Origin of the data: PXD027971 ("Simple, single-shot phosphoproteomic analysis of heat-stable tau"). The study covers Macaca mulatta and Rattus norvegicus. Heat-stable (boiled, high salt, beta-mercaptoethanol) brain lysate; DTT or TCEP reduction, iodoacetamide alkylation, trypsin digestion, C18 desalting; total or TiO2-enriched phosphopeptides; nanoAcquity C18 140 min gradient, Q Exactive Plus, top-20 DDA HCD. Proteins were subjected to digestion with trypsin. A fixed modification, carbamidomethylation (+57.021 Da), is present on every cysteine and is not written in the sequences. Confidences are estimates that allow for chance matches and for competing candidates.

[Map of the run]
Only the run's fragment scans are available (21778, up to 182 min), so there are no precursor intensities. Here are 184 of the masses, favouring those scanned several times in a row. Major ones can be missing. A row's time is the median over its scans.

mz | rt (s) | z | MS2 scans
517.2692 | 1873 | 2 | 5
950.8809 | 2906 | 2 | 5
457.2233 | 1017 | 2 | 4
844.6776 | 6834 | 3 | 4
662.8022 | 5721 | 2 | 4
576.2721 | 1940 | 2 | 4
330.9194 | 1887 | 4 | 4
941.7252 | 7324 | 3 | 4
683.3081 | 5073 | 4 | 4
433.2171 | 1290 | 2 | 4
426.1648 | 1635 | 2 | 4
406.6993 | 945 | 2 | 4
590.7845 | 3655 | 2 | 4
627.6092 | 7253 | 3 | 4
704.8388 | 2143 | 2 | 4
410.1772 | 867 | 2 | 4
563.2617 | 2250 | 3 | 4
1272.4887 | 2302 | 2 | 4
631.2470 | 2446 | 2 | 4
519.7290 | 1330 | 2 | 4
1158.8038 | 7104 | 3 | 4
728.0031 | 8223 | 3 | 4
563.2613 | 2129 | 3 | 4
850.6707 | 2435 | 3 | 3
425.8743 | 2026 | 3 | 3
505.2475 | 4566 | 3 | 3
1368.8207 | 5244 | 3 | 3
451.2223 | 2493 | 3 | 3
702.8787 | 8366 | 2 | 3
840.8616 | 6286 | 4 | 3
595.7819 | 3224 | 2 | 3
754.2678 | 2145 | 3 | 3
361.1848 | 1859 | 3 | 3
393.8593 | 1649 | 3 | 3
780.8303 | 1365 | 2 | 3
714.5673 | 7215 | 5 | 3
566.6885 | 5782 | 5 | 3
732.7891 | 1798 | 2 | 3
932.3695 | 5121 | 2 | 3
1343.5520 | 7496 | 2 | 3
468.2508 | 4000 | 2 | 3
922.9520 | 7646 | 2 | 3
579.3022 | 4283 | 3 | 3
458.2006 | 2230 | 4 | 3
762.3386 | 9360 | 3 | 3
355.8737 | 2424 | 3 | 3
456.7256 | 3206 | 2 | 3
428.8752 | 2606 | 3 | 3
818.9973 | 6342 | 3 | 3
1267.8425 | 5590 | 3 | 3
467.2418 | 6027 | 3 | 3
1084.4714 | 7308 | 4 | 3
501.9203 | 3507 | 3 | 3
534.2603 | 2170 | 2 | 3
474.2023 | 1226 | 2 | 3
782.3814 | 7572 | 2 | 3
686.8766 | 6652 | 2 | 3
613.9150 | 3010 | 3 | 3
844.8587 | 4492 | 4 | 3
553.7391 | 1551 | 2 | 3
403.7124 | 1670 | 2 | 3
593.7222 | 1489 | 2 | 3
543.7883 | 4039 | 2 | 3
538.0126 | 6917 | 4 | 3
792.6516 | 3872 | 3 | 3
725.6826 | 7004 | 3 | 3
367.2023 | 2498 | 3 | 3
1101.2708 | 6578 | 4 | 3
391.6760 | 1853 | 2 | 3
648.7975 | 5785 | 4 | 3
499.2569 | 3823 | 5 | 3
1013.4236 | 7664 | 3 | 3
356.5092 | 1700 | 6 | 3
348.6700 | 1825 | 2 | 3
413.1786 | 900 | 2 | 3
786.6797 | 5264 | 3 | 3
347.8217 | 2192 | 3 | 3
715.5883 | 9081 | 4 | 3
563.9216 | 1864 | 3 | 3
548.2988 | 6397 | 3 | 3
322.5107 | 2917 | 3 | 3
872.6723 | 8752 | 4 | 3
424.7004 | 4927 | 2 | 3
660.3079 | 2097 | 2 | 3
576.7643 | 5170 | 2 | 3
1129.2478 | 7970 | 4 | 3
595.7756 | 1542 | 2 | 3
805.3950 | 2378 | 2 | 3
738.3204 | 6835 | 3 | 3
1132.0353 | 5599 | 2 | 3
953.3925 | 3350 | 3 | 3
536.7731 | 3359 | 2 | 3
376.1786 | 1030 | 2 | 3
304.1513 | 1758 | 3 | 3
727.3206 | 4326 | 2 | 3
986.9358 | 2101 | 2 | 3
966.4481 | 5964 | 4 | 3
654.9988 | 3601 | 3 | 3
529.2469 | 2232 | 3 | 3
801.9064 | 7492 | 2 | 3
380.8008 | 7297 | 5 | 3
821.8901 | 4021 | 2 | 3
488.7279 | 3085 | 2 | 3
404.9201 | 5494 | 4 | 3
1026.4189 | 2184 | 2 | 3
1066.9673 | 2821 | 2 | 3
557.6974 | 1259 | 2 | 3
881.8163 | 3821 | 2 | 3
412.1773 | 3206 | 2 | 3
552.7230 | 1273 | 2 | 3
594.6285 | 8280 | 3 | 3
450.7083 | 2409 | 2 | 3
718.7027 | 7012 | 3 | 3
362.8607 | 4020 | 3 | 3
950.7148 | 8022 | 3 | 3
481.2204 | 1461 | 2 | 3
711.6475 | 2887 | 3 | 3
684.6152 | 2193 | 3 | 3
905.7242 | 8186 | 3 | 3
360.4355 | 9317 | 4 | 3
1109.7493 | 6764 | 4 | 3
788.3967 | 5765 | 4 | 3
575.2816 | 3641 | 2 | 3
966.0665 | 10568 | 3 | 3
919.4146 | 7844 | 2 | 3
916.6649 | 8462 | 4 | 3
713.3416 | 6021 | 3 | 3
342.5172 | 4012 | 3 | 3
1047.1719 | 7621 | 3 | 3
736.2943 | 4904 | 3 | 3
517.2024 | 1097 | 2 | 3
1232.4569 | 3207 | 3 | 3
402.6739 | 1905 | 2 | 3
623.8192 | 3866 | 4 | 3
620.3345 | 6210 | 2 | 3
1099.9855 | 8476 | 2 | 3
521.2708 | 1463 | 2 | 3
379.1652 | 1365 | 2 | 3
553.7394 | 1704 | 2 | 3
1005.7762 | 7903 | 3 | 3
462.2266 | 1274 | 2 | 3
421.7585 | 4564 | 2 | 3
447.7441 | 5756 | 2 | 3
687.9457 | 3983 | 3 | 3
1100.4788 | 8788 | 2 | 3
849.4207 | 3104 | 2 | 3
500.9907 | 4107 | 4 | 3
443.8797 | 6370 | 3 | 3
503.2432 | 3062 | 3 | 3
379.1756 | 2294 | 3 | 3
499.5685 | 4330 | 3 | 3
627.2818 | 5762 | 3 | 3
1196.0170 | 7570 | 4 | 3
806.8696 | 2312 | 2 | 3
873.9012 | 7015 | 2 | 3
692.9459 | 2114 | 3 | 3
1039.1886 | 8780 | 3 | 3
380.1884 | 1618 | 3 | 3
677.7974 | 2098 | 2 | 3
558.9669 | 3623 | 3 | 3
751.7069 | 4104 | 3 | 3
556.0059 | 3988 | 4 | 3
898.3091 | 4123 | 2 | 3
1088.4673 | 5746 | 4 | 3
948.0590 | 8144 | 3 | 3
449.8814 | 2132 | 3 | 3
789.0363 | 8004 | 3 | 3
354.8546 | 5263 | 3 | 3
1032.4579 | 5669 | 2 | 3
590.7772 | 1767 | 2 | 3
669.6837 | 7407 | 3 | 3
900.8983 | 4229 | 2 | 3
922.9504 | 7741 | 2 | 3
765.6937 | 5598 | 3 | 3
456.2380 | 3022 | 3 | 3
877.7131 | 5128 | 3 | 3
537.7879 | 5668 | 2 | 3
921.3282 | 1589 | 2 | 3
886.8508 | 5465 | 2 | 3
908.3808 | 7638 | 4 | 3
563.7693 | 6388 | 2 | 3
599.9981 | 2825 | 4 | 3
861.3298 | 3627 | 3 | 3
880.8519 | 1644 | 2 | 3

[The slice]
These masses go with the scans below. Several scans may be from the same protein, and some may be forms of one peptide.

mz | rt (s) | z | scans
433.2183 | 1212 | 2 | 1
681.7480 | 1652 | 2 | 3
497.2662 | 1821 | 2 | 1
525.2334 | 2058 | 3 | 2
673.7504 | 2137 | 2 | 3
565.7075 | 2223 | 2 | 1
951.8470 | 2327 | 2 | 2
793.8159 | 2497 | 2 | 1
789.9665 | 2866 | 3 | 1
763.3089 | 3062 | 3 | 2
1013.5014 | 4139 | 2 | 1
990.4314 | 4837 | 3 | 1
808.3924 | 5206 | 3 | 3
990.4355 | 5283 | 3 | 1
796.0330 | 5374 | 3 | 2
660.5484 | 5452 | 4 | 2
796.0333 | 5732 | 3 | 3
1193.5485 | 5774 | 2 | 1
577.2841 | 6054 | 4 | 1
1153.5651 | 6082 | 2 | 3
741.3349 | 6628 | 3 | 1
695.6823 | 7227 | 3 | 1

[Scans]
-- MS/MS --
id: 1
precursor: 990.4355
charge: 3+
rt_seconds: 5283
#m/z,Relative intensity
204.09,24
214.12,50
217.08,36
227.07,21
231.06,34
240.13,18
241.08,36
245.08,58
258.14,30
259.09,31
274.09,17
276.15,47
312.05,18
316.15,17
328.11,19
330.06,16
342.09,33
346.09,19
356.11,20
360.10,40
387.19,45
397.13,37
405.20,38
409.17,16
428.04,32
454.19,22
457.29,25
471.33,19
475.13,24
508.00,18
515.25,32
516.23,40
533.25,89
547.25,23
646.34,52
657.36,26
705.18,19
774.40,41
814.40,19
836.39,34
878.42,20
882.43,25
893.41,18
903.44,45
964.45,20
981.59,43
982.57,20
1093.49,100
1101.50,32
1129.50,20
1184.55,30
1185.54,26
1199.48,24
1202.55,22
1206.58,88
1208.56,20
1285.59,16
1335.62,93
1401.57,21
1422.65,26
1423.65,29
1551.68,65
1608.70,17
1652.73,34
Peak assignments: 276.15 -> y2+ +EK; 405.20 -> y3+ +E; 533.25 -> y4+ +Q; 646.34 -> y5+ +I; 774.40 -> y6+ +Q; 903.44 -> y7+ +E; 1199.48 -> y9+ +S(ph)E; 1401.57 -> y11+ +TT; 258.14 -> y2-H2O+; 387.19 -> y3-H2O+; 515.25 -> y4-H2O+; 516.23 -> y4-NH3+; 1101.50 -> y9-H3PO4+; 1202.55 -> y10-H3PO4+; 241.08 -> b2-NH3+; 454.19 -> b4-NH3+; 836.39 -> b7-NH3+; 964.45 -> b8-NH3+; 1093.49 -> b9-NH3+; 547.25 -> b9-NH3++; 1206.58 -> b10-NH3+; 1335.62 -> b11-NH3+; 1422.65 -> b12-NH3+; 1551.68 -> b13-NH3+; 1652.73 -> b14-NH3+; 214.12 -> int(VN); 217.08 -> int(ES); 259.09 -> int(EE); 1423.65 -> b12-NH3+ isotope
Possible identities:
1. QEVNPERQEIESETTS(ph)EEQIQEEK, probability 0.90
From: Versican core protein (VCAN, A0A5F7ZS71)

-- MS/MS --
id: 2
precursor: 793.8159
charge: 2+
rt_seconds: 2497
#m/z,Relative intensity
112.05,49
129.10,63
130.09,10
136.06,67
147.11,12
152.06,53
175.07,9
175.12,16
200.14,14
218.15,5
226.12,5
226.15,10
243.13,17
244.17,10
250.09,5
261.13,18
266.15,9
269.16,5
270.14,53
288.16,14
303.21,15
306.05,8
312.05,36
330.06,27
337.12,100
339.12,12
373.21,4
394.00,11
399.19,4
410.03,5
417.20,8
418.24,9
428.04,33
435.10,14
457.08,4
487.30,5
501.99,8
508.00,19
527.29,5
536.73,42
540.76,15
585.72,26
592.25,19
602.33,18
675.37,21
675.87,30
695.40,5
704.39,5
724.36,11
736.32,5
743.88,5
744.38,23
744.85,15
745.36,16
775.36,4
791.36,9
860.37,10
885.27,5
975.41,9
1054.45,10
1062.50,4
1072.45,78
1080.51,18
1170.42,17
Peak assignments: 147.11 -> y1+ +K; 303.21 -> y2+ +R; 418.24 -> y3+ +D; 791.36 -> y6+ +EED; 1170.42 -> y9+ +PDS(ph); 585.72 -> y9++; 175.07 -> b2+ +SS; 288.16 -> b3+ +L; 417.20 -> b4+ +E; 129.10 -> y1-H2O+; 130.09 -> y1-NH3+; 860.37 -> y7-H3PO4+; 975.41 -> y8-H3PO4+; 1072.45 -> y9-H3PO4+; 536.73 -> y9-H3PO4++; 270.14 -> b3-H2O+; 399.19 -> b4-H2O+
Possible identities:
1. SSLEPDS(ph)EEDDRK, probability 0.99
From: Unconventional myosin-XVIIIa (MYO18A, A0A5F8A5T5)

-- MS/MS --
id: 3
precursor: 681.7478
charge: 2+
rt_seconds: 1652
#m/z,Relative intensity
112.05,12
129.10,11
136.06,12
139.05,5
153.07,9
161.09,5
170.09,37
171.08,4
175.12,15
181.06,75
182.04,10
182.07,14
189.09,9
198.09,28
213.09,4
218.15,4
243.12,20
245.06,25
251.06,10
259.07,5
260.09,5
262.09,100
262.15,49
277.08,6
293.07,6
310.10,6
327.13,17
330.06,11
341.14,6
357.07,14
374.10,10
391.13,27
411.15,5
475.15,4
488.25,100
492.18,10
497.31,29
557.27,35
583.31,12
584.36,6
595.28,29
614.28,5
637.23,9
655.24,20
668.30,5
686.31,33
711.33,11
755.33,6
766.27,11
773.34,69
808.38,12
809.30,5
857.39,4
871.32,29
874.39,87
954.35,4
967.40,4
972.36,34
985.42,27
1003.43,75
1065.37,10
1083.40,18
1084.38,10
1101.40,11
Peak assignments: 175.12 -> y1+ +R; 262.15 -> y2+ +S; 488.25 -> y4+ +PE; 655.24 -> y5+ +S(ph); 871.32 -> y7+ +SE; 972.36 -> y8+ +T; 1101.40 -> y9+ +E; 262.09 -> b2+ +NM(ox); 391.13 -> b3+ +E; 492.18 -> b4+ +T; 557.27 -> y5-H3PO4+; 637.23 -> y5-H2O+; 686.31 -> y6-H3PO4+; 766.27 -> y6-H2O+; 773.34 -> y7-H3PO4+; 874.39 -> y8-H3PO4+; 954.35 -> y8-H2O+; 1003.43 -> y9-H3PO4+; 1083.40 -> y9-H2O+; 1084.38 -> y9-NH3+; 198.09 -> b2-CH4SO+; 245.06 -> b2-NH3+; 327.13 -> b3-CH4SO+; 374.10 -> b3-NH3+; 475.15 -> b4-NH3+; 161.09 -> int(TS-CO); 171.08 -> int(TS-H2O); 189.09 -> int(TS); 259.07 -> int(M(ox)E-H2O); 277.08 -> int(M(ox)E)
Possible identities:
1. NM(ox)ETSES(ph)PESR, probability 0.99
From: BTB/POZ domain-containing protein 8 (C1H1orf146, A0A5F8A6B3)

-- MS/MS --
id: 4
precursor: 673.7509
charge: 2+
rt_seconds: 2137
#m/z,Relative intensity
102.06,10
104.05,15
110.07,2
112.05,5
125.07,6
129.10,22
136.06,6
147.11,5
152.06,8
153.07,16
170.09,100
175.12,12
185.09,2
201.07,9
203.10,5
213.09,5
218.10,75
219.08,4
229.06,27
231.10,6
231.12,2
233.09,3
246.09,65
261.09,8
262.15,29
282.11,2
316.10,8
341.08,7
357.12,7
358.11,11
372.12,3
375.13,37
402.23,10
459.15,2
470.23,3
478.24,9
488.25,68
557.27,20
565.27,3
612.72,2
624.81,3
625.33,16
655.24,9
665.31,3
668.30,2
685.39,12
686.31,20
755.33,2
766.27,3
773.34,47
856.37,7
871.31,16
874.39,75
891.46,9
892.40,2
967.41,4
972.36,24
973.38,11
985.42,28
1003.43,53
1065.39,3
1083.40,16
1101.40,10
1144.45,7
Compared with scan 3, the neutral mass is about 15.99 Da lighter. Recurring here: that scan's y1+, y2+, y4+, y5+, y7+, y8+ and y9+. Moved by the same mass: that scan's b2+ to 246.09, b3+ to 375.13.
Peak assignments: 175.12 -> y1+ +R; 262.15 -> y2+ +S; 488.25 -> y4+ +PE; 655.24 -> y5+ +S(ph); 871.31 -> y7+ +SE; 972.36 -> y8+ +T; 1101.40 -> y9+ +E; 246.09 -> b2+ +NM; 375.13 -> b3+ +E; 470.23 -> y4-H2O+; 557.27 -> y5-H3PO4+; 686.31 -> y6-H3PO4+; 766.27 -> y6-H2O+; 773.34 -> y7-H3PO4+; 874.39 -> y8-H3PO4+; 1003.43 -> y9-H3PO4+; 1083.40 -> y9-H2O+; 229.06 -> b2-NH3+; 357.12 -> b3-H2O+; 358.11 -> b3-NH3+; 459.15 -> b4-NH3+; 218.10 -> a2+; 203.10 -> int(ET-CO); 213.09 -> int(ET-H2O); 231.10 -> int(ET); 233.09 -> int(ME-CO); 261.09 -> int(ME); 102.06 -> imm E; 104.05 -> imm M
Possible identities:
1. NMETSES(ph)PESR, probability 0.99
From: BTB/POZ domain-containing protein 8 (C1H1orf146, A0A5F8A6B3)

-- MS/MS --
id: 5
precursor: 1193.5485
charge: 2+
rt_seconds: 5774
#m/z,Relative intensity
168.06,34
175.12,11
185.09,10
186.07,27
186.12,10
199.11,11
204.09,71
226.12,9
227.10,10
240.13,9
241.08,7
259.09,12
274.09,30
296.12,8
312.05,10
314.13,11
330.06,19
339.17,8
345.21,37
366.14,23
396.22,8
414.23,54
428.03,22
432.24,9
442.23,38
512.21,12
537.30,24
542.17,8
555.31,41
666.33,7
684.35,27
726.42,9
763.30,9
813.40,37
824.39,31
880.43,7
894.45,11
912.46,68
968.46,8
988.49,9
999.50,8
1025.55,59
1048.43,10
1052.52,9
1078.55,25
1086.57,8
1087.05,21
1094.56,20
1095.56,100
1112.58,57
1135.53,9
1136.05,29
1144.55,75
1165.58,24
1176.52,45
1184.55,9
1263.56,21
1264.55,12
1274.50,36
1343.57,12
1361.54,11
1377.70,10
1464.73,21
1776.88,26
Peak assignments: 345.21 -> y3+ +PTK; 512.21 -> y4+ +S(ph); 824.39 -> y7+ +PSK; 1274.50 -> y11+; 1361.54 -> y12+ +S; 185.09 -> b2+ +SP; 314.13 -> b3+ +E; 442.23 -> b4+ +K; 555.31 -> b5+ +I; 684.35 -> b6+ +E; 813.40 -> b7+ +E; 912.46 -> b8+ +V; 1025.55 -> b9+ +L; 1112.58 -> b10+ +S; 414.23 -> y4-H3PO4+; 726.42 -> y7-H3PO4+; 1176.52 -> y11-H3PO4+; 1263.56 -> y12-H3PO4+; 1052.52 -> y19-H3PO4++; 296.12 -> b3-H2O+; 537.30 -> b5-H2O+; 666.33 -> b6-H2O+; 894.45 -> b8-H2O+; 1094.56 -> b10-H2O+; 1095.56 -> b10-NH3+; 1377.70 -> b13-H2O+; 1464.73 -> b14-H3PO4+; 1776.88 -> b17-H3PO4+; 1144.55 -> prec-H3PO4++; 1184.55 -> prec-H2O++; 199.11 -> int(PT); 227.10 -> int(PE); 241.08 -> int(EE-H2O); 259.09 -> int(EE)
Possible identities:
1. SPEKIEEVLSPEGS(ph)PSKS(ph)PTK, probability 0.95
From: Gamma-adducin isoform a (ADD3, I0FKC7)

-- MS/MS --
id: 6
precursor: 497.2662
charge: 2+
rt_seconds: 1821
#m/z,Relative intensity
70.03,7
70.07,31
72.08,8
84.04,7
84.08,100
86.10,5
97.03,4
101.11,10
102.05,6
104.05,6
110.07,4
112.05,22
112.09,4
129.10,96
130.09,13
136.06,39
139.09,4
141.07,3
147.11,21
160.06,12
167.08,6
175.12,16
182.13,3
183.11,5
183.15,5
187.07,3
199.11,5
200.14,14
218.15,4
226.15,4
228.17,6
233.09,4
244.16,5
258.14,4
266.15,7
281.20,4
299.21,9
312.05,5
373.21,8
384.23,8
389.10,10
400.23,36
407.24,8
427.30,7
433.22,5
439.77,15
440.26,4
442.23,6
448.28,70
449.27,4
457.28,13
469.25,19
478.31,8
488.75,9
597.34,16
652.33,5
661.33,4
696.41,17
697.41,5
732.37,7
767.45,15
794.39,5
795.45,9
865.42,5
Peak assignments: 175.12 -> y1+ +R; 400.23 -> y3+ +PQ; 794.39 -> y6+ +VKS(ph); 865.42 -> y7+ +A; 433.22 -> y7++; 200.14 -> b2+ +KA; 299.21 -> b3+ +V; 427.30 -> b4+ +K; 469.25 -> y4-H3PO4+; 597.34 -> y5-H3PO4+; 696.41 -> y6-H3PO4+; 767.45 -> y7-H3PO4+; 384.23 -> y7-H3PO4++; 182.13 -> b2-H2O+; 183.11 -> b2-NH3+; 281.20 -> b3-H2O+; 101.11 -> a1+; 448.28 -> prec-H3PO4++; 488.75 -> prec-NH3++; 70.07 -> imm P; 72.08 -> imm V; 84.04 -> imm Q-NH3; 84.08 -> imm K-NH3; 112.09 -> imm R-NH3
Possible identities:
1. KAVKS(ph)PQR, probability 0.99
From: Centriole, cilia and spindle associated protein (CCSAP, F6SB46)

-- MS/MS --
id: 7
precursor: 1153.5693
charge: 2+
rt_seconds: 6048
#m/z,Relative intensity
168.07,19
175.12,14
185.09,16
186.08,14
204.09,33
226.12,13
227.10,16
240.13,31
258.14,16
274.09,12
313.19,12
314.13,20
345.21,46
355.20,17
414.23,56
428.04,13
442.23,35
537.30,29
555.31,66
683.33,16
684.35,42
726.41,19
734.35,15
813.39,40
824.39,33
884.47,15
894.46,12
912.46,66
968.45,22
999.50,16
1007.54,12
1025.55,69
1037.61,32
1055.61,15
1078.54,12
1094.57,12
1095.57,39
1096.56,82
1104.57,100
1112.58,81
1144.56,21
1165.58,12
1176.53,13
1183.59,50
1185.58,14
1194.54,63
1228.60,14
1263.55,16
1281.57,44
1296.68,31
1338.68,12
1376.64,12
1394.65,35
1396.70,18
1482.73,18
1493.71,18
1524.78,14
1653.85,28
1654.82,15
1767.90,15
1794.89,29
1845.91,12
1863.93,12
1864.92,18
Against scan 5, this peptide measures about 79.96 Da lighter. The peaks in common include scan 5's b5+, b6+, b7+, b8+, b9+, b10+, y3+ and y7+. Moved by the same mass: that scan's y11+ to 1194.54, y12+ to 1281.57.
Peak assignments: 345.21 -> y3+ +PTK; 824.39 -> y7+; 968.45 -> y9+ +GS; 1194.54 -> y11+ +PE; 1281.57 -> y12+ +S; 1394.65 -> y13+ +L; 1493.71 -> y14+ +V; 185.09 -> b2+ +SP; 314.13 -> b3+ +E; 442.23 -> b4+ +K; 555.31 -> b5+ +I; 684.35 -> b6+ +E; 813.39 -> b7+ +E; 912.46 -> b8+ +V; 1025.55 -> b9+ +L; 1112.58 -> b10+ +S; 1338.68 -> b12+ +PE; 1482.73 -> b14+ +GS; 1794.89 -> b17+ +PSK; 414.23 -> y4-H3PO4+; 726.41 -> y7-H3PO4+; 999.50 -> y10-H3PO4+; 1096.56 -> y11-H3PO4+; 1176.53 -> y11-H2O+; 1183.59 -> y12-H3PO4+; 1263.55 -> y12-H2O+; 1296.68 -> y13-H3PO4+; 1376.64 -> y13-H2O+; 1524.78 -> y15-H3PO4+; 537.30 -> b5-H2O+; 894.46 -> b8-H2O+; 1007.54 -> b9-H2O+; 1094.57 -> b10-H2O+; 1095.57 -> b10-NH3+; 1863.93 -> b18-H3PO4+; 884.47 -> a8+; 1104.57 -> prec-H3PO4++; 1144.56 -> prec-H2O++; 227.10 -> int(PE); 240.13 -> int(EK-H2O); 258.14 -> int(EK); 313.19 -> int(PSK); 355.20 -> int(PEK)
Possible identities:
1. SPEKIEEVLSPEGSPSKS(ph)PTK, probability 0.90
From: Gamma-adducin isoform a (ADD3, I0FKC7)

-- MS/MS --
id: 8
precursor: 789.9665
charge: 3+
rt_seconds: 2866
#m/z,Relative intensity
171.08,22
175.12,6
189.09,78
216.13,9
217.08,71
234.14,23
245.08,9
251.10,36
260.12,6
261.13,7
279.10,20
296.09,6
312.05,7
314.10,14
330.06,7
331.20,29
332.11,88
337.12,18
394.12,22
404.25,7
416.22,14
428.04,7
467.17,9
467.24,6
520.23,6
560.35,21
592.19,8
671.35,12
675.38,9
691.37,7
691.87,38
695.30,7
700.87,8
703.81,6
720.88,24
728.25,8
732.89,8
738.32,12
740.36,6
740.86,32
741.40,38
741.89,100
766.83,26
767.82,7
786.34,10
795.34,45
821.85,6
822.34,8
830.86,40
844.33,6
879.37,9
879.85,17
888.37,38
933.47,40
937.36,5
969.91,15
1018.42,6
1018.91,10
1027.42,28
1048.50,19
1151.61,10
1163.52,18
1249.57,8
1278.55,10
Peak assignments: 234.14 -> y2+ +SK; 404.25 -> y4+ +GI; 560.35 -> y5+ +R; 675.38 -> y6+ +D; 933.47 -> y9+ +GSN; 467.24 -> y9++; 1048.50 -> y10+ +D; 1163.52 -> y11+ +D; 1278.55 -> y12+ +D; 703.81 -> y13++ +Q; 844.33 -> y16++ +GGS(ph); 879.85 -> y17++ +A; 937.36 -> y18++ +D; 217.08 -> b2+ +SE; 332.11 -> b3+ +D; 216.13 -> y2-H2O+; 695.30 -> y13-NH3++; 738.32 -> y14-H3PO4++; 766.83 -> y15-H3PO4++; 795.34 -> y16-H3PO4++; 830.86 -> y17-H3PO4++; 888.37 -> y18-H3PO4++; 969.91 -> y19-H3PO4++; 1027.42 -> y20-H3PO4++; 314.10 -> b3-H2O+; 592.19 -> b5-H2O+; 189.09 -> a2+; 245.08 -> int(ED); 251.10 -> int(DY-CO); 279.10 -> int(DY); 394.12 -> int(DYD)
Possible identities:
1. SEDYDAGGS(ph)QDDDGSNDRGISK, probability 0.99
From: BTB/POZ domain-containing protein 8 (C1H1orf146, A0A5F8A6B3)

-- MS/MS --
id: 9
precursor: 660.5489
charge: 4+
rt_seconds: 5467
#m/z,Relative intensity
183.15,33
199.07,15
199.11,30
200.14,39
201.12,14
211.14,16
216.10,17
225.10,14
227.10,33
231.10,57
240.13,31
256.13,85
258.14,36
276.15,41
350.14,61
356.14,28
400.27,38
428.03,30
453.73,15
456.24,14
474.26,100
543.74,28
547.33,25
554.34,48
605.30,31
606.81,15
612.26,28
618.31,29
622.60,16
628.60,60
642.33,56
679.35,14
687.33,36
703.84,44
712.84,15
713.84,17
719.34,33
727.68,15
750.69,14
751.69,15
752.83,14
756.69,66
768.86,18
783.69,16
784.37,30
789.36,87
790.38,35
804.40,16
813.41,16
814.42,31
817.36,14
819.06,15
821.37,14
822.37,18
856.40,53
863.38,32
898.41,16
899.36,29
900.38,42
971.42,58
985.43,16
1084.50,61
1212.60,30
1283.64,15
Peak assignments: 276.15 -> y2+ +EK; 474.26 -> y4+ +PT; 605.30 -> y5+ +M; 719.34 -> y6+ +N; 856.40 -> y7+ +H; 971.42 -> y8+ +D; 1084.50 -> y9+ +L; 1212.60 -> y10+ +K; 606.81 -> y10++; 1283.64 -> y11+ +A; 642.33 -> y11++; 813.41 -> y14++ +ENV; 899.36 -> b8+; 258.14 -> y2-H2O+; 456.24 -> y4-H2O+; 804.40 -> y14-H2O++; 256.13 -> b3-H3PO4+
Possible identities:
1. SS(ph)VSSRQSDENVAKLDHNMPTEK, probability 0.45
2. S(ph)SVSSRQSDENVAKLDHNMPTEK, probability 0.20
3. SSVS(ph)SRQSDENVAKLDHNMPTEK, probability 0.10
4. SSVSS(ph)RQSDENVAKLDHNMPTEK, probability 0.10
Same sequence; the site is what is uncertain.
From: BTB/POZ domain-containing protein 8 (C1H1orf146, A0A5F8A6B3)

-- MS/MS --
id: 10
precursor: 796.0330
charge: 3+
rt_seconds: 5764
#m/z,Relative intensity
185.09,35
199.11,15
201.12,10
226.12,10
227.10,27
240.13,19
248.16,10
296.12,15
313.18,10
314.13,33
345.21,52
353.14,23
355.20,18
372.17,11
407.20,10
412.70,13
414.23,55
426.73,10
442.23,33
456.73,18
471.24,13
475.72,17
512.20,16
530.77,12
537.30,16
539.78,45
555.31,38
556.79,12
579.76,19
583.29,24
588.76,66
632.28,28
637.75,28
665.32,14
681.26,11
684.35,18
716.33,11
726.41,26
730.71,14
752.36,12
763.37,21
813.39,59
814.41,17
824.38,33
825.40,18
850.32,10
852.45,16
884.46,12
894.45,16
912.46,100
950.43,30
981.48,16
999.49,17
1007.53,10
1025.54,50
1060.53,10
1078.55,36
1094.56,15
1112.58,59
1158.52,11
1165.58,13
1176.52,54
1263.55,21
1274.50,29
The same neutral mass as scan 5, in a different charge state and at about the same time. Shared peaks include that scan's b7+, b8+, b9+, b10+, y3+, y4+, y7+ and y11+.
Peak assignments: 248.16 -> y2+ +TK; 345.21 -> y3+ +P; 512.20 -> y4+ +S(ph); 824.38 -> y7+ +PSK; 412.70 -> y7++; 1274.50 -> y11+; 637.75 -> y11++; 681.26 -> y12++ +S; 185.09 -> b2+ +SP; 314.13 -> b3+ +E; 442.23 -> b4+ +K; 555.31 -> b5+ +I; 684.35 -> b6+ +E; 813.39 -> b7+ +E; 407.20 -> b7++; 912.46 -> b8+ +V; 456.73 -> b8++; 1025.54 -> b9+ +L; 1112.58 -> b10+ +S; 556.79 -> b10++; 414.23 -> y4-H3PO4+; 726.41 -> y7-H3PO4+; 950.43 -> y9-H3PO4+; 475.72 -> y9-H3PO4++; 1176.52 -> y11-H3PO4+; 588.76 -> y11-H3PO4++; 1263.55 -> y12-H3PO4+; 632.28 -> y12-H3PO4++; 296.12 -> b3-H2O+; 537.30 -> b5-H2O+; 894.45 -> b8-H2O+; 1007.53 -> b9-H2O+; 1094.56 -> b10-H2O+; 884.46 -> a8+; 763.37 -> prec-H3PO4+++; 199.11 -> int(PT); 201.12 -> int(LS); 227.10 -> int(PE); 313.18 -> int(PSK); 355.20 -> int(PEK); 372.17 -> int(IEE); 471.24 -> int(IEEV)
Possible identities:
1. SPEKIEEVLSPEGS(ph)PSKS(ph)PTK, probability 0.98
From: Gamma-adducin isoform a (ADD3, I0FKC7)

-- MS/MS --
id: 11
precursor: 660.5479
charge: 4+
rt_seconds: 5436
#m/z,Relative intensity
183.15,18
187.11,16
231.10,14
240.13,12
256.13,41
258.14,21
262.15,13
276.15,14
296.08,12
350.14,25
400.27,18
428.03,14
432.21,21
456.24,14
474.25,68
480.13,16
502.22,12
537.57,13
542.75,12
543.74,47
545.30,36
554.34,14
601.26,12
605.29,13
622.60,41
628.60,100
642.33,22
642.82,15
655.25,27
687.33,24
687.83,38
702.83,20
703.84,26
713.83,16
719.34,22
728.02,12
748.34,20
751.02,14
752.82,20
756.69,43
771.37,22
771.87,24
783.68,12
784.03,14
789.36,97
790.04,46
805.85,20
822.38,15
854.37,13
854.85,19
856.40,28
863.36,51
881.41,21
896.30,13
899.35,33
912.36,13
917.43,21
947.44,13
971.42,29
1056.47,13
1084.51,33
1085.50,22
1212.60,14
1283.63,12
Peak assignments: 276.15 -> y2+ +EK; 474.25 -> y4+ +PT; 605.29 -> y5+ +M; 719.34 -> y6+ +N; 856.40 -> y7+ +H; 971.42 -> y8+ +D; 1084.51 -> y9+ +L; 542.75 -> y9++; 1212.60 -> y10+ +K; 1283.63 -> y11+ +A; 642.33 -> y11++; 899.35 -> b8+; 258.14 -> y2-H2O+; 456.24 -> y4-H2O+; 256.13 -> b3-H3PO4+
Possible identities:
1. SS(ph)VSSRQSDENVAKLDHNMPTEK, probability 0.40
2. SSVSSRQS(ph)DENVAKLDHNMPTEK, probability 0.20
3. S(ph)SVSSRQSDENVAKLDHNMPTEK, probability 0.15
4. SSVSS(ph)RQSDENVAKLDHNMPTEK, probability 0.10
Same sequence; the site is what is uncertain.
From: BTB/POZ domain-containing protein 8 (C1H1orf146, A0A5F8A6B3)

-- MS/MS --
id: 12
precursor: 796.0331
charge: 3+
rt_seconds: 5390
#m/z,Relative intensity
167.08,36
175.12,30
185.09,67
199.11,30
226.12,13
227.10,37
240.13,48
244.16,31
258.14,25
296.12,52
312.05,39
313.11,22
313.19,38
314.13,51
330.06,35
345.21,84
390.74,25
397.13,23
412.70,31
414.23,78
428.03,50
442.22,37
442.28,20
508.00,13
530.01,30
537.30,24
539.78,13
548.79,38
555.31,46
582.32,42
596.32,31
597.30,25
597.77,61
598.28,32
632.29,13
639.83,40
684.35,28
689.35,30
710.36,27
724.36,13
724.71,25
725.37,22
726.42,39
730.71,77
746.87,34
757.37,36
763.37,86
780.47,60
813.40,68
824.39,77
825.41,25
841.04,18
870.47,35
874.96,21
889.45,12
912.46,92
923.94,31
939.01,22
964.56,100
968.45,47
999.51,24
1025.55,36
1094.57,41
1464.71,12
The same precursor as scan 10, but 6 min earlier. A modification may sit on another residue here, which would move the fragments between the two sites. Recurring here: that scan's b5+, b6+, b7+, b8+, b9+, y3+, y7+ and y7++.
Peak assignments: 345.21 -> y3+ +PTK; 824.39 -> y7+; 412.70 -> y7++; 968.45 -> y9+ +GS; 597.77 -> y11++ +PE; 185.09 -> b2+ +SP; 314.13 -> b3+ +E; 442.22 -> b4+ +K; 555.31 -> b5+ +I; 684.35 -> b6+ +E; 813.40 -> b7+ +E; 912.46 -> b8+ +V; 1025.55 -> b9+ +L; 414.23 -> y4-H3PO4+; 726.42 -> y7-H3PO4+; 870.47 -> y9-H3PO4+; 999.51 -> y10-H3PO4+; 548.79 -> y11-H3PO4++; 632.29 -> y12-H3PO4++; 923.94 -> y17-H3PO4++; 167.08 -> b2-H2O+; 296.12 -> b3-H2O+; 537.30 -> b5-H2O+; 1094.57 -> b10-H3PO4+; 596.32 -> b11-H3PO4++; 689.35 -> b13-H3PO4++; 1464.71 -> b14-H3PO4+; 763.37 -> prec-H3PO4+++; 199.11 -> int(PT); 227.10 -> int(PE); 240.13 -> int(EK-H2O); 258.14 -> int(EK); 313.19 -> int(PSK)
Possible identities:
1. SPEKIEEVLS(ph)PEGSPSKS(ph)PTK, probability 0.95
From: Gamma-adducin isoform a (ADD3, I0FKC7)

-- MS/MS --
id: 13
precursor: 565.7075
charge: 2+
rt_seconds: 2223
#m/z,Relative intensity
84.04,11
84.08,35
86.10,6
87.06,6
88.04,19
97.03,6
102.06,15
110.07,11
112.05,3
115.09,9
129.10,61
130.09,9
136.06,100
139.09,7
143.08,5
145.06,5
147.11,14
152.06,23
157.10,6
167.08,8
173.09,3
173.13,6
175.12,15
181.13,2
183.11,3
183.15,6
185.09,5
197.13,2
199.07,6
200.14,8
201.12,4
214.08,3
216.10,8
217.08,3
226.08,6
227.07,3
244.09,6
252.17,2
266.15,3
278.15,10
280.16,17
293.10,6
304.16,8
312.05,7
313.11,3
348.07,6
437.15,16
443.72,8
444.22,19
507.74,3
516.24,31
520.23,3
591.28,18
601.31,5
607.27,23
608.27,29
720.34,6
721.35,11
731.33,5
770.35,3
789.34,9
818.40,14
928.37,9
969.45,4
Peak assignments: 147.11 -> y1+ +K; 278.15 -> y2+ +M; 591.28 -> y5+ +PSE; 244.09 -> b2+ +NE; 129.10 -> y1-H2O+; 130.09 -> y1-NH3+; 789.34 -> y7-H3PO4+; 226.08 -> b2-H2O+; 227.07 -> b2-NH3+; 313.11 -> b3-H3PO4+; 87.06 -> a1+; 216.10 -> a2+; 84.04 -> imm E-H2O; 84.08 -> imm K-NH3; 102.06 -> imm E
Possible identities:
1. NES(ph)EPSEMK, probability 0.90
From: Rho GTPase-activating protein 32 (ARHGAP32, A0A5F8AFZ7)

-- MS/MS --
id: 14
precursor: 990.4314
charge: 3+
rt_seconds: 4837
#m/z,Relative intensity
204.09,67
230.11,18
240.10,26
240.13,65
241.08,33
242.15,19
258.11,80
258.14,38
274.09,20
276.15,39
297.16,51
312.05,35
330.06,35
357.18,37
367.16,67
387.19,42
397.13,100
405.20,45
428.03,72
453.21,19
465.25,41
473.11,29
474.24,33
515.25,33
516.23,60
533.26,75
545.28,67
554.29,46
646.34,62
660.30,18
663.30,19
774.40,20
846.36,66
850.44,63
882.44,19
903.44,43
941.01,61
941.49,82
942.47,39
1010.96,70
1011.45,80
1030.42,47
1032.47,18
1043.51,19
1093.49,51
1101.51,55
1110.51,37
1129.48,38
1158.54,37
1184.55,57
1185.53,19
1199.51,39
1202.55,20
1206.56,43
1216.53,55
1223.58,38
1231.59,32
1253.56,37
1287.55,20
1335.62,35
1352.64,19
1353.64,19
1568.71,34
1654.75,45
Same precursor as scan 1, but 7 min earlier. The peaks in common include that scan's y2+, y3+, y4+, y5+, y6+ and y7+.
Peak assignments: 276.15 -> y2+ +EK; 405.20 -> y3+ +E; 533.26 -> y4+ +Q; 646.34 -> y5+ +I; 774.40 -> y6+ +Q; 903.44 -> y7+ +E; 1032.47 -> y8+ +E; 258.11 -> b2+ +QE; 357.18 -> b3+ +V; 1110.51 -> b9+; 1223.58 -> b10+ +I; 1352.64 -> b11+ +E; 1568.71 -> b13+ +SE; 258.14 -> y2-H2O+; 387.19 -> y3-H2O+; 515.25 -> y4-H2O+; 516.23 -> y4-NH3+; 1101.51 -> y9-H3PO4+; 1202.55 -> y10-H3PO4+; 240.10 -> b2-H2O+; 241.08 -> b2-NH3+; 453.21 -> b4-H2O+; 1093.49 -> b9-NH3+; 1206.56 -> b10-NH3+; 1335.62 -> b11-NH3+; 230.11 -> a2+; 1353.64 -> b11+ isotope
Possible identities:
1. QEVNPERQEIESETTS(ph)EEQIQEEK, probability 0.85
2. QEVNPERQEIESETT(ph)SEEQIQEEK, probability 0.10
Same sequence; the site is what is uncertain.
From: Versican core protein (VCAN, A0A5F7ZS71)

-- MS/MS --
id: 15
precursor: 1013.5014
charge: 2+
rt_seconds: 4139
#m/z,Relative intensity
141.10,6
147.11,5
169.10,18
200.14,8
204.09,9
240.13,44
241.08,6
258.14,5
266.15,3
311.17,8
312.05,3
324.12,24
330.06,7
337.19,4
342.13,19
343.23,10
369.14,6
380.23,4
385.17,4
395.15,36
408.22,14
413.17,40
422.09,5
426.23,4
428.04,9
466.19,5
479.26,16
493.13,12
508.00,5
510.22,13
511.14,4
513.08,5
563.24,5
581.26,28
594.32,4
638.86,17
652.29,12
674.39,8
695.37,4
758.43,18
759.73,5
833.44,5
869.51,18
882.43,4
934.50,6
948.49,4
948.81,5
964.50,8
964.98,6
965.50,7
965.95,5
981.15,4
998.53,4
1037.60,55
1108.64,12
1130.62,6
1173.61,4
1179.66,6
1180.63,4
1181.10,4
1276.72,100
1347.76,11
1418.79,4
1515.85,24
Peak assignments: 147.11 -> y1+ +K; 343.23 -> y3+ +PV; 869.51 -> y8+; 1037.60 -> y10+ +PA; 1108.64 -> y11+ +A; 1179.66 -> y12+ +A; 1276.72 -> y13+ +P; 638.86 -> y13++; 1347.76 -> y14+ +A; 674.39 -> y14++; 1418.79 -> y15+ +A; 1515.85 -> y16+ +P; 758.43 -> y16++; 511.14 -> b4+; 241.08 -> b2-H3PO4+; 342.13 -> b3-H3PO4+; 422.09 -> b3-H2O+; 413.17 -> b4-H3PO4+; 493.13 -> b4-H2O+; 510.22 -> b5-H3PO4+; 581.26 -> b6-H3PO4+; 652.29 -> b7-H3PO4+; 964.50 -> prec-H3PO4++; 141.10 -> int(AP-CO); 169.10 -> int(AP); 240.13 -> int(APA); 258.14 -> int(EK); 266.15 -> int(PAP); 311.17 -> int(APAA); 337.19 -> int(PAAP); 408.22 -> int(PAAPA); 426.23 -> int(PAEK); 479.26 -> int(PAAPAA); 594.32 -> int(PAPAEK)
Possible identities:
1. (ac)-S(ph)ETAPAAPAAPAPAEKTPVK, probability 0.98
From: Histone H1b (EGK_14550, A0A8J8XDH1)

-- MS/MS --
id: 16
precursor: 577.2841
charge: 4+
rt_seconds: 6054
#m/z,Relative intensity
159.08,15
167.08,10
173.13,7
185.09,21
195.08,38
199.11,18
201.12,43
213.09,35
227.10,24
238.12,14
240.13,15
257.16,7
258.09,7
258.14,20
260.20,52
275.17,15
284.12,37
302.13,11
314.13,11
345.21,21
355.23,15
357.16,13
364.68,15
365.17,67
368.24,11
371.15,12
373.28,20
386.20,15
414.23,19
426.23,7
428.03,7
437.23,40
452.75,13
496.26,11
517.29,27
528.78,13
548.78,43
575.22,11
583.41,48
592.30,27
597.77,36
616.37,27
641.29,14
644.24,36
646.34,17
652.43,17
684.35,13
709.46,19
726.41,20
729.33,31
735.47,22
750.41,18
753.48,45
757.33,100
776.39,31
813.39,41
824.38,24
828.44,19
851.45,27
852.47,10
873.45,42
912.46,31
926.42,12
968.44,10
Same neutral mass as scan 7, at another charge and at about the same time. Recurring here: scan 7's b2+, b3+, b6+, b7+, b8+, y3+, y7+ and y9+.
Peak assignments: 345.21 -> y3+ +PTK; 824.38 -> y7+; 968.44 -> y9+ +GS; 597.77 -> y11++ +PE; 641.29 -> y12++ +S; 185.09 -> b2+ +SP; 314.13 -> b3+ +E; 684.35 -> b6+ +KIE; 813.39 -> b7+ +E; 912.46 -> b8+ +V; 414.23 -> y4-H3PO4+; 726.41 -> y7-H3PO4+; 548.78 -> y11-H3PO4++; 592.30 -> y12-H3PO4++; 167.08 -> b2-H2O+; 284.12 -> int(PEG); 371.15 -> int(SPEG)
Possible identities:
1. SPEKIEEVLSPEGSPSKS(ph)PTK, probability 0.90
From: Gamma-adducin isoform a (ADD3, I0FKC7)

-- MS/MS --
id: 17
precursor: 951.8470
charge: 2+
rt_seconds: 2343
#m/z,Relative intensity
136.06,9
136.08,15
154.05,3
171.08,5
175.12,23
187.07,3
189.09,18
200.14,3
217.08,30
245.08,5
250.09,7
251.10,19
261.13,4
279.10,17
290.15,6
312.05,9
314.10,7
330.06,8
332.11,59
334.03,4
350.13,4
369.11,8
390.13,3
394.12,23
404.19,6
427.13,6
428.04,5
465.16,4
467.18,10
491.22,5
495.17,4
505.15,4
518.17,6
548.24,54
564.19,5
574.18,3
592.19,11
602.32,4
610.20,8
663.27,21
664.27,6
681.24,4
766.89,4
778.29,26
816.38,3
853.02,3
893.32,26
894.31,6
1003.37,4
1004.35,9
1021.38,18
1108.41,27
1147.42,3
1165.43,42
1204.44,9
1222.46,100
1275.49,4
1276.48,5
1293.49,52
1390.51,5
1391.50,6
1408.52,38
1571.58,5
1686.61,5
Peak assignments: 175.12 -> y1+ +R; 290.15 -> y2+ +D; 404.19 -> y3+ +N; 491.22 -> y4+ +S; 548.24 -> y5+ +G; 663.27 -> y6+ +D; 778.29 -> y7+ +D; 893.32 -> y8+ +D; 1021.38 -> y9+ +Q; 1108.41 -> y10+ +S; 1165.43 -> y11+ +G; 1222.46 -> y12+ +G; 1293.49 -> y13+ +A; 1408.52 -> y14+ +D; 1571.58 -> y15+ +Y; 1686.61 -> y16+ +D; 217.08 -> b2+ +SE; 332.11 -> b3+ +D; 495.17 -> b4+ +Y; 610.20 -> b5+ +D; 681.24 -> b6+ +A; 1003.37 -> y9-H2O+; 1004.35 -> y9-NH3+; 1147.42 -> y11-H2O+; 1204.44 -> y12-H2O+; 1275.49 -> y13-H2O+; 1276.48 -> y13-NH3+; 1390.51 -> y14-H2O+; 1391.50 -> y14-NH3+; 314.10 -> b3-H2O+; 592.19 -> b5-H2O+; 189.09 -> a2+; 467.18 -> a4+; 187.07 -> int(DA); 245.08 -> int(ED); 251.10 -> int(DY-CO); 279.10 -> int(DY); 350.13 -> int(YDA); 394.12 -> int(DYD); 465.16 -> int(DYDA); 136.08 -> imm Y
Possible identities:
1. SEDYDAGGSQDDDGSNDR, probability 0.99
From: BTB/POZ domain-containing protein 8 (C1H1orf146, A0A5F8A6B3)

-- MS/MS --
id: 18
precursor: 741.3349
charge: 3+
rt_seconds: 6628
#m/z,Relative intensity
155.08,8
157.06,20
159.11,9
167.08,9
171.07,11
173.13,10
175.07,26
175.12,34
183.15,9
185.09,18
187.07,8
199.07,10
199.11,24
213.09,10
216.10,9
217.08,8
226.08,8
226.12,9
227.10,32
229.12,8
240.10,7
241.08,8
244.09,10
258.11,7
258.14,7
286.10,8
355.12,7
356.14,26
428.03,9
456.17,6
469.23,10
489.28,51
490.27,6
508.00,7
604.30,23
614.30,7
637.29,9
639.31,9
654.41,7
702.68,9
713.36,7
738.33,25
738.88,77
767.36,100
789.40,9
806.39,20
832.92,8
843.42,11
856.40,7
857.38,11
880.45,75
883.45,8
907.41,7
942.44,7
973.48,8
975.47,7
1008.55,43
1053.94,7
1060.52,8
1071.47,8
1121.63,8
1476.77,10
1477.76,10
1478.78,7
Peak assignments: 175.12 -> y1+ +R; 489.28 -> y4+ +SNL; 604.30 -> y5+ +D; 767.36 -> y6+ +Y; 880.45 -> y7+ +I; 1008.55 -> y8+ +K; 1121.63 -> y9+ +L; 1476.77 -> y12+ +PEE; 738.88 -> y12++; 789.40 -> y13++ +T; 832.92 -> y14++ +S; 883.45 -> y15++ +T; 175.07 -> b2+ +SS; 157.06 -> b2-H2O+; 244.09 -> b3-H3PO4+; 975.47 -> b18-H3PO4++; 199.07 -> int(DT-H2O); 199.11 -> int(TP); 217.08 -> int(DT); 227.10 -> int(PE); 356.14 -> int(PEE); 469.23 -> int(PEEL)
Possible identities:
1. SSS(ph)DTSTPEELKIYDSNLR, probability 0.75
2. SS(ph)SDTSTPEELKIYDSNLR, probability 0.10
3. S(ph)SSDTSTPEELKIYDSNLR, probability 0.05
4. SSSDT(ph)STPEELKIYDSNLR, probability 0.05
Same sequence; the site is what is uncertain.
From: BTB/POZ domain-containing protein 8 (C1H1orf146, A0A5F8A6B3)

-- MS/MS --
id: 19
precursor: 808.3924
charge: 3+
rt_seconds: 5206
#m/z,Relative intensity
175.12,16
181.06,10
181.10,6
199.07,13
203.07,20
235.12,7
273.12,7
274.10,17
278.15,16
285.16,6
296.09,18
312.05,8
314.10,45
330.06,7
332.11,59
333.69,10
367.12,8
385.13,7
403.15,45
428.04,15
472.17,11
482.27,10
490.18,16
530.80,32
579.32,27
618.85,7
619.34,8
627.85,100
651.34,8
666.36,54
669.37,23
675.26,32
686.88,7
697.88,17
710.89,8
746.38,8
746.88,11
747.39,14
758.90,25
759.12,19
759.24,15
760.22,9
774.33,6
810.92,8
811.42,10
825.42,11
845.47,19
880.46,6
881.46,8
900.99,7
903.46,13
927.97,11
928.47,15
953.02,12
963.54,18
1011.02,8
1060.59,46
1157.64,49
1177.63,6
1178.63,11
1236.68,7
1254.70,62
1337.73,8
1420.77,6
Peak assignments: 175.12 -> y1+ +R; 666.36 -> y5+; 333.69 -> y5++; 963.54 -> y8+ +PSI; 482.27 -> y8++; 1060.59 -> y9+ +P; 530.80 -> y9++; 1157.64 -> y10+ +P; 579.32 -> y10++; 1254.70 -> y11+ +P; 627.85 -> y11++; 825.42 -> y14++ +ITT(ph); 903.46 -> y16++ +GV; 1011.02 -> y18++ +SQ; 332.11 -> b3+ +(ac)-SSD; 403.15 -> b4+ +A; 490.18 -> b5+ +S; 675.26 -> b7+ +QG; 774.33 -> b8+ +V; 1236.68 -> y11-H2O+; 618.85 -> y11-H2O++; 619.34 -> y11-NH3++; 1337.73 -> y12-H3PO4+; 669.37 -> y12-H3PO4++; 199.07 -> b2-H2O+; 314.10 -> b3-H2O+; 385.13 -> b4-H2O+; 472.17 -> b5-H2O+; 203.07 -> int(SD); 235.12 -> int(PH); 273.12 -> int(SQG); 274.10 -> int(SDA); 285.16 -> int(QGV)
Possible identities:
1. (ac)-SSDASQGVITT(ph)PPPPSIPHKER, probability 0.99
From: Gamma-adducin isoform a (ADD3, I0FKC7)

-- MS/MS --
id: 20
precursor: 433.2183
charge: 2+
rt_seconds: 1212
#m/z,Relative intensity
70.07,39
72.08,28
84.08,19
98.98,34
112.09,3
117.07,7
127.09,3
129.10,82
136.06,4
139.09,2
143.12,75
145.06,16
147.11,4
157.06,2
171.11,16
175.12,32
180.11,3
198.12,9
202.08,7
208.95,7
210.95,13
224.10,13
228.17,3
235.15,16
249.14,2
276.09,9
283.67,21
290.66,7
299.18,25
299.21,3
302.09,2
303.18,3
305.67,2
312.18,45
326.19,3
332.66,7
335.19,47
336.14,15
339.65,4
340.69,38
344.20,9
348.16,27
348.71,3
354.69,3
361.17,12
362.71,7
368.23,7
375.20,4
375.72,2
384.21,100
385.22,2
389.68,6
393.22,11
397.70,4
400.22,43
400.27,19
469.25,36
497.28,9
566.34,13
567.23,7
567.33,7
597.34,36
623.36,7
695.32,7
Compared with scan 6, this peptide measures about 128.10 Da lighter. The peaks in common include scan 6's y1+ and y3+. Moved by the same mass: that scan's b3+ to 171.11 (b2+ here), b4+ to 299.21 (b3+ here).
Peak assignments: 175.12 -> y1+ +R; 303.18 -> y2+ +Q; 400.22 -> y3+ +P; 567.23 -> y4+ +S(ph); 695.32 -> y5+ +K; 348.16 -> y5++; 397.70 -> y6++ +V; 171.11 -> b2+ +AV; 299.21 -> b3+ +K; 469.25 -> y4-H3PO4+; 597.34 -> y5-H3PO4+; 299.18 -> y5-H3PO4++; 339.65 -> y5-NH3++; 348.71 -> y6-H3PO4++; 368.23 -> b4-H3PO4+; 143.12 -> a2+; 70.07 -> imm P; 72.08 -> imm V; 84.08 -> imm K-NH3; 112.09 -> imm R-NH3
Possible identities:
1. AVKS(ph)PQR, probability 0.99
From: Centriole, cilia and spindle associated protein (CCSAP, F6SB46)

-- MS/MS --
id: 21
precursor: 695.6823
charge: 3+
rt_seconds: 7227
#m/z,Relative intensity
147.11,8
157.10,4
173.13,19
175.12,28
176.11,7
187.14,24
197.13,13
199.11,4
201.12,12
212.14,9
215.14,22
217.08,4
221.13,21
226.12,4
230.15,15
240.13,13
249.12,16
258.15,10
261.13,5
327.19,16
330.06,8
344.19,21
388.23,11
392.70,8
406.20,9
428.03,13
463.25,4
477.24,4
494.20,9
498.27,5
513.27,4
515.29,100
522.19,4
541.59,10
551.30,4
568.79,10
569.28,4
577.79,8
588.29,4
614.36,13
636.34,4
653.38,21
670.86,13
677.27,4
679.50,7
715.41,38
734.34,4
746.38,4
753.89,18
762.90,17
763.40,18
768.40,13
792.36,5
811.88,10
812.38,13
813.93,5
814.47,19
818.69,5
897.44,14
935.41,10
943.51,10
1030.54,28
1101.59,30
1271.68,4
Peak assignments: 175.12 -> y1+ +R; 515.29 -> y4+ +PKD; 258.15 -> y4++; 614.36 -> y5+ +V; 715.41 -> y6+ +T; 814.47 -> y7+ +V; 943.51 -> y8+ +E; 1030.54 -> y9+ +S; 1101.59 -> y10+ +A; 551.30 -> y10++; 1271.68 -> y12+ +GI; 636.34 -> y12++; 811.88 -> y15++ +PSS(ph); 215.14 -> b2+ +IT; 463.25 -> b4+ +FT; 498.27 -> y4-NH3+; 670.86 -> y13-H3PO4++; 762.90 -> y15-H3PO4++; 197.13 -> b2-H2O+; 344.19 -> b3-H2O+; 187.14 -> a2+; 173.13 -> int(VT-CO); 199.11 -> int(TP); 201.12 -> int(VT); 217.08 -> int(SE); 221.13 -> int(TF-CO); 249.12 -> int(TF); 522.19 -> int(PSS(ph)GI); 763.40 -> y15-H3PO4++ isotope; 812.38 -> y15++ isotope
Possible identities:
1. ITFTPSS(ph)GIASEVTVPKDR, probability 0.85
2. ITFTPS(ph)SGIASEVTVPKDR, probability 0.10
Same sequence; the site is what is uncertain.
From: Tenascin-R (TNR, F6QQZ0)

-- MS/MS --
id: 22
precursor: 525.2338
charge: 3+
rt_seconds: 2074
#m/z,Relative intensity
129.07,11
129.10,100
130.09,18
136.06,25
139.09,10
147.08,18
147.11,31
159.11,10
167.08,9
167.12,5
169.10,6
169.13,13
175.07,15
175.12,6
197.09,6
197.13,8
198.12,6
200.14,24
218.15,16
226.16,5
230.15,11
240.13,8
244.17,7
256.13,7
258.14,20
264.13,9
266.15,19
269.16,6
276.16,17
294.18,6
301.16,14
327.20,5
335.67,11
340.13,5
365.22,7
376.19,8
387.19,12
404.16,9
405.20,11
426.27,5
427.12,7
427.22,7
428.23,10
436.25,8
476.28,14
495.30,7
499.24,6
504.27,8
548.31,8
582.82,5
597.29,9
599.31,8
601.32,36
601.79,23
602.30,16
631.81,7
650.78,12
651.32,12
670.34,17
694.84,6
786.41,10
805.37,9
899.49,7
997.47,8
Peak assignments: 147.11 -> y1+ +K; 218.15 -> y2+ +A; 159.11 -> y3++ +V; 650.78 -> y11++; 175.07 -> b2+ +SS; 129.10 -> y1-H2O+; 130.09 -> y1-NH3+; 200.14 -> y2-H2O+; 601.79 -> y11-H3PO4++; 651.32 -> y12-H3PO4++; 694.84 -> y13-H3PO4++; 256.13 -> b3-H2O+; 147.08 -> a2+
Possible identities:
1. SSVSSRQS(ph)DENVAK, probability 0.50
2. SSVSS(ph)RQSDENVAK, probability 0.20
3. SSVS(ph)SRQSDENVAK, probability 0.20
Same sequence; the site is what is uncertain.
From: BTB/POZ domain-containing protein 8 (C1H1orf146, A0A5F8A6B3)

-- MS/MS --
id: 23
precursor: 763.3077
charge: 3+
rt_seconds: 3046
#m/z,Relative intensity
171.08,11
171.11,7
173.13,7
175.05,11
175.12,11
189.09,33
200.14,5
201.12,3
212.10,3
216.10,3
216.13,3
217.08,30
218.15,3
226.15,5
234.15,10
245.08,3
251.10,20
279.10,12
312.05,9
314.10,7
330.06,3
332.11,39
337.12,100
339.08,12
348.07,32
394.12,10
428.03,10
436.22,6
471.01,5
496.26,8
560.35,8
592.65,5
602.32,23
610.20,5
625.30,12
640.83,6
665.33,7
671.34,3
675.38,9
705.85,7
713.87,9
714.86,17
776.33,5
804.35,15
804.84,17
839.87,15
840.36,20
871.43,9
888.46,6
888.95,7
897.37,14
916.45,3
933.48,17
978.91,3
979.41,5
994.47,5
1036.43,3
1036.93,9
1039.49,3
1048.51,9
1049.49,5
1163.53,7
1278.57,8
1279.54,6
Compared with scan 8, the neutral mass is about 79.98 Da lighter. Shared peaks include scan 8's b3+, y2+, y5+, y6+, y9+, y10+, y11+ and y12+. Shifted by that mass, divided by the ion's charge: that scan's y16++ to 804.35, y17++ to 839.87, y18++ to 897.37.
Peak assignments: 234.15 -> y2+ +SK; 560.35 -> y5+ +RGI; 675.38 -> y6+ +D; 933.48 -> y9+ +GSN; 1048.51 -> y10+ +D; 1163.53 -> y11+ +D; 1278.57 -> y12+ +D; 804.35 -> y16++; 839.87 -> y17++ +A; 897.37 -> y18++ +D; 978.91 -> y19++ +Y; 1036.43 -> y20++ +D; 217.08 -> b2+ +SE; 332.11 -> b3+ +D; 610.20 -> b5+ +YD; 216.13 -> y2-H2O+; 916.45 -> y9-NH3+; 314.10 -> b3-H2O+; 189.09 -> a2+; 394.12 -> int(DYD); 804.84 -> y16++ isotope; 840.36 -> y17++ isotope; 979.41 -> y19++ isotope
Possible identities:
1. SEDYDAGGSQDDDGSNDRGISK, probability 0.99
From: BTB/POZ domain-containing protein 8 (C1H1orf146, A0A5F8A6B3)

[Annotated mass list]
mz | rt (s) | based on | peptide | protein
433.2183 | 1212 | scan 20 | AVKS(ph)PQR | CCSAP
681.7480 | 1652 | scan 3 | NM(ox)ETSES(ph)PESR | C1H1orf146
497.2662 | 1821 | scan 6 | KAVKS(ph)PQR | CCSAP
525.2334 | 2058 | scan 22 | SSVSSRQS(ph)DENVAK (site uncertain) | C1H1orf146
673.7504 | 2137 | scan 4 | NMETSES(ph)PESR | C1H1orf146
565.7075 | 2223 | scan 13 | NES(ph)EPSEMK | ARHGAP32
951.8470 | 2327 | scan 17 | SEDYDAGGSQDDDGSNDR | C1H1orf146
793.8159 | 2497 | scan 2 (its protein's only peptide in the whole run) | SSLEPDS(ph)EEDDRK | MYO18A (rests on one peptide)
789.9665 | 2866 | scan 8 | SEDYDAGGS(ph)QDDDGSNDRGISK | C1H1orf146
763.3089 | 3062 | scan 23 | SEDYDAGGSQDDDGSNDRGISK | C1H1orf146
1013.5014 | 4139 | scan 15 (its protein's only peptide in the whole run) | (ac)-S(ph)ETAPAAPAAPAPAEKTPVK | Histone H1b (A0A8J8XDH1) (rests on one peptide)
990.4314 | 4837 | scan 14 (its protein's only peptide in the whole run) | QEVNPERQEIESETTS(ph)EEQIQEEK (site uncertain) | VCAN (rests on one peptide)
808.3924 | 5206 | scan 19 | (ac)-SSDASQGVITT(ph)PPPPSIPHKER | ADD3
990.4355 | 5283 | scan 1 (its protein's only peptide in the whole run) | QEVNPERQEIESETTS(ph)EEQIQEEK | VCAN (rests on one peptide)
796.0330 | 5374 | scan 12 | SPEKIEEVLS(ph)PEGSPSKS(ph)PTK | ADD3
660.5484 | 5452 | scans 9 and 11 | SS(ph)VSSRQSDENVAKLDHNMPTEK (site uncertain) | C1H1orf146
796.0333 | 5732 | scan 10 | SPEKIEEVLSPEGS(ph)PSKS(ph)PTK | ADD3
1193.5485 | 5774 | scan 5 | SPEKIEEVLSPEGS(ph)PSKS(ph)PTK | ADD3
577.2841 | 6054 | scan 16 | SPEKIEEVLSPEGSPSKS(ph)PTK | ADD3
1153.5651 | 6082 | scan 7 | SPEKIEEVLSPEGSPSKS(ph)PTK | ADD3
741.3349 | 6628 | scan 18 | SSS(ph)DTSTPEELKIYDSNLR (site uncertain) | C1H1orf146
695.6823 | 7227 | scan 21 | ITFTPSS(ph)GIASEVTVPKDR (site uncertain) | TNR

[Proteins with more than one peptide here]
- Scans 3, 4, 8, 9, 11, 17, 18, 22 and 23: 6 peptides of BTB/POZ domain-containing protein 8 (C1H1orf146, A0A5F8A6B3). These scans cover residues 1043-1065, 1385-1395, 1437-1458 and 1471-1489 of its 1964 residues.
- Scans 5, 7, 10, 12, 16 and 19: 2 peptides of Gamma-adducin isoform a (ADD3, I0FKC7). These scans cover residues 2-23 and 664-684 of its 706 residues.
- Scans 6 and 20: 2 peptides of Centriole, cilia and spindle associated protein (CCSAP, F6SB46). These scans cover residues 165-172 of its 285 residues.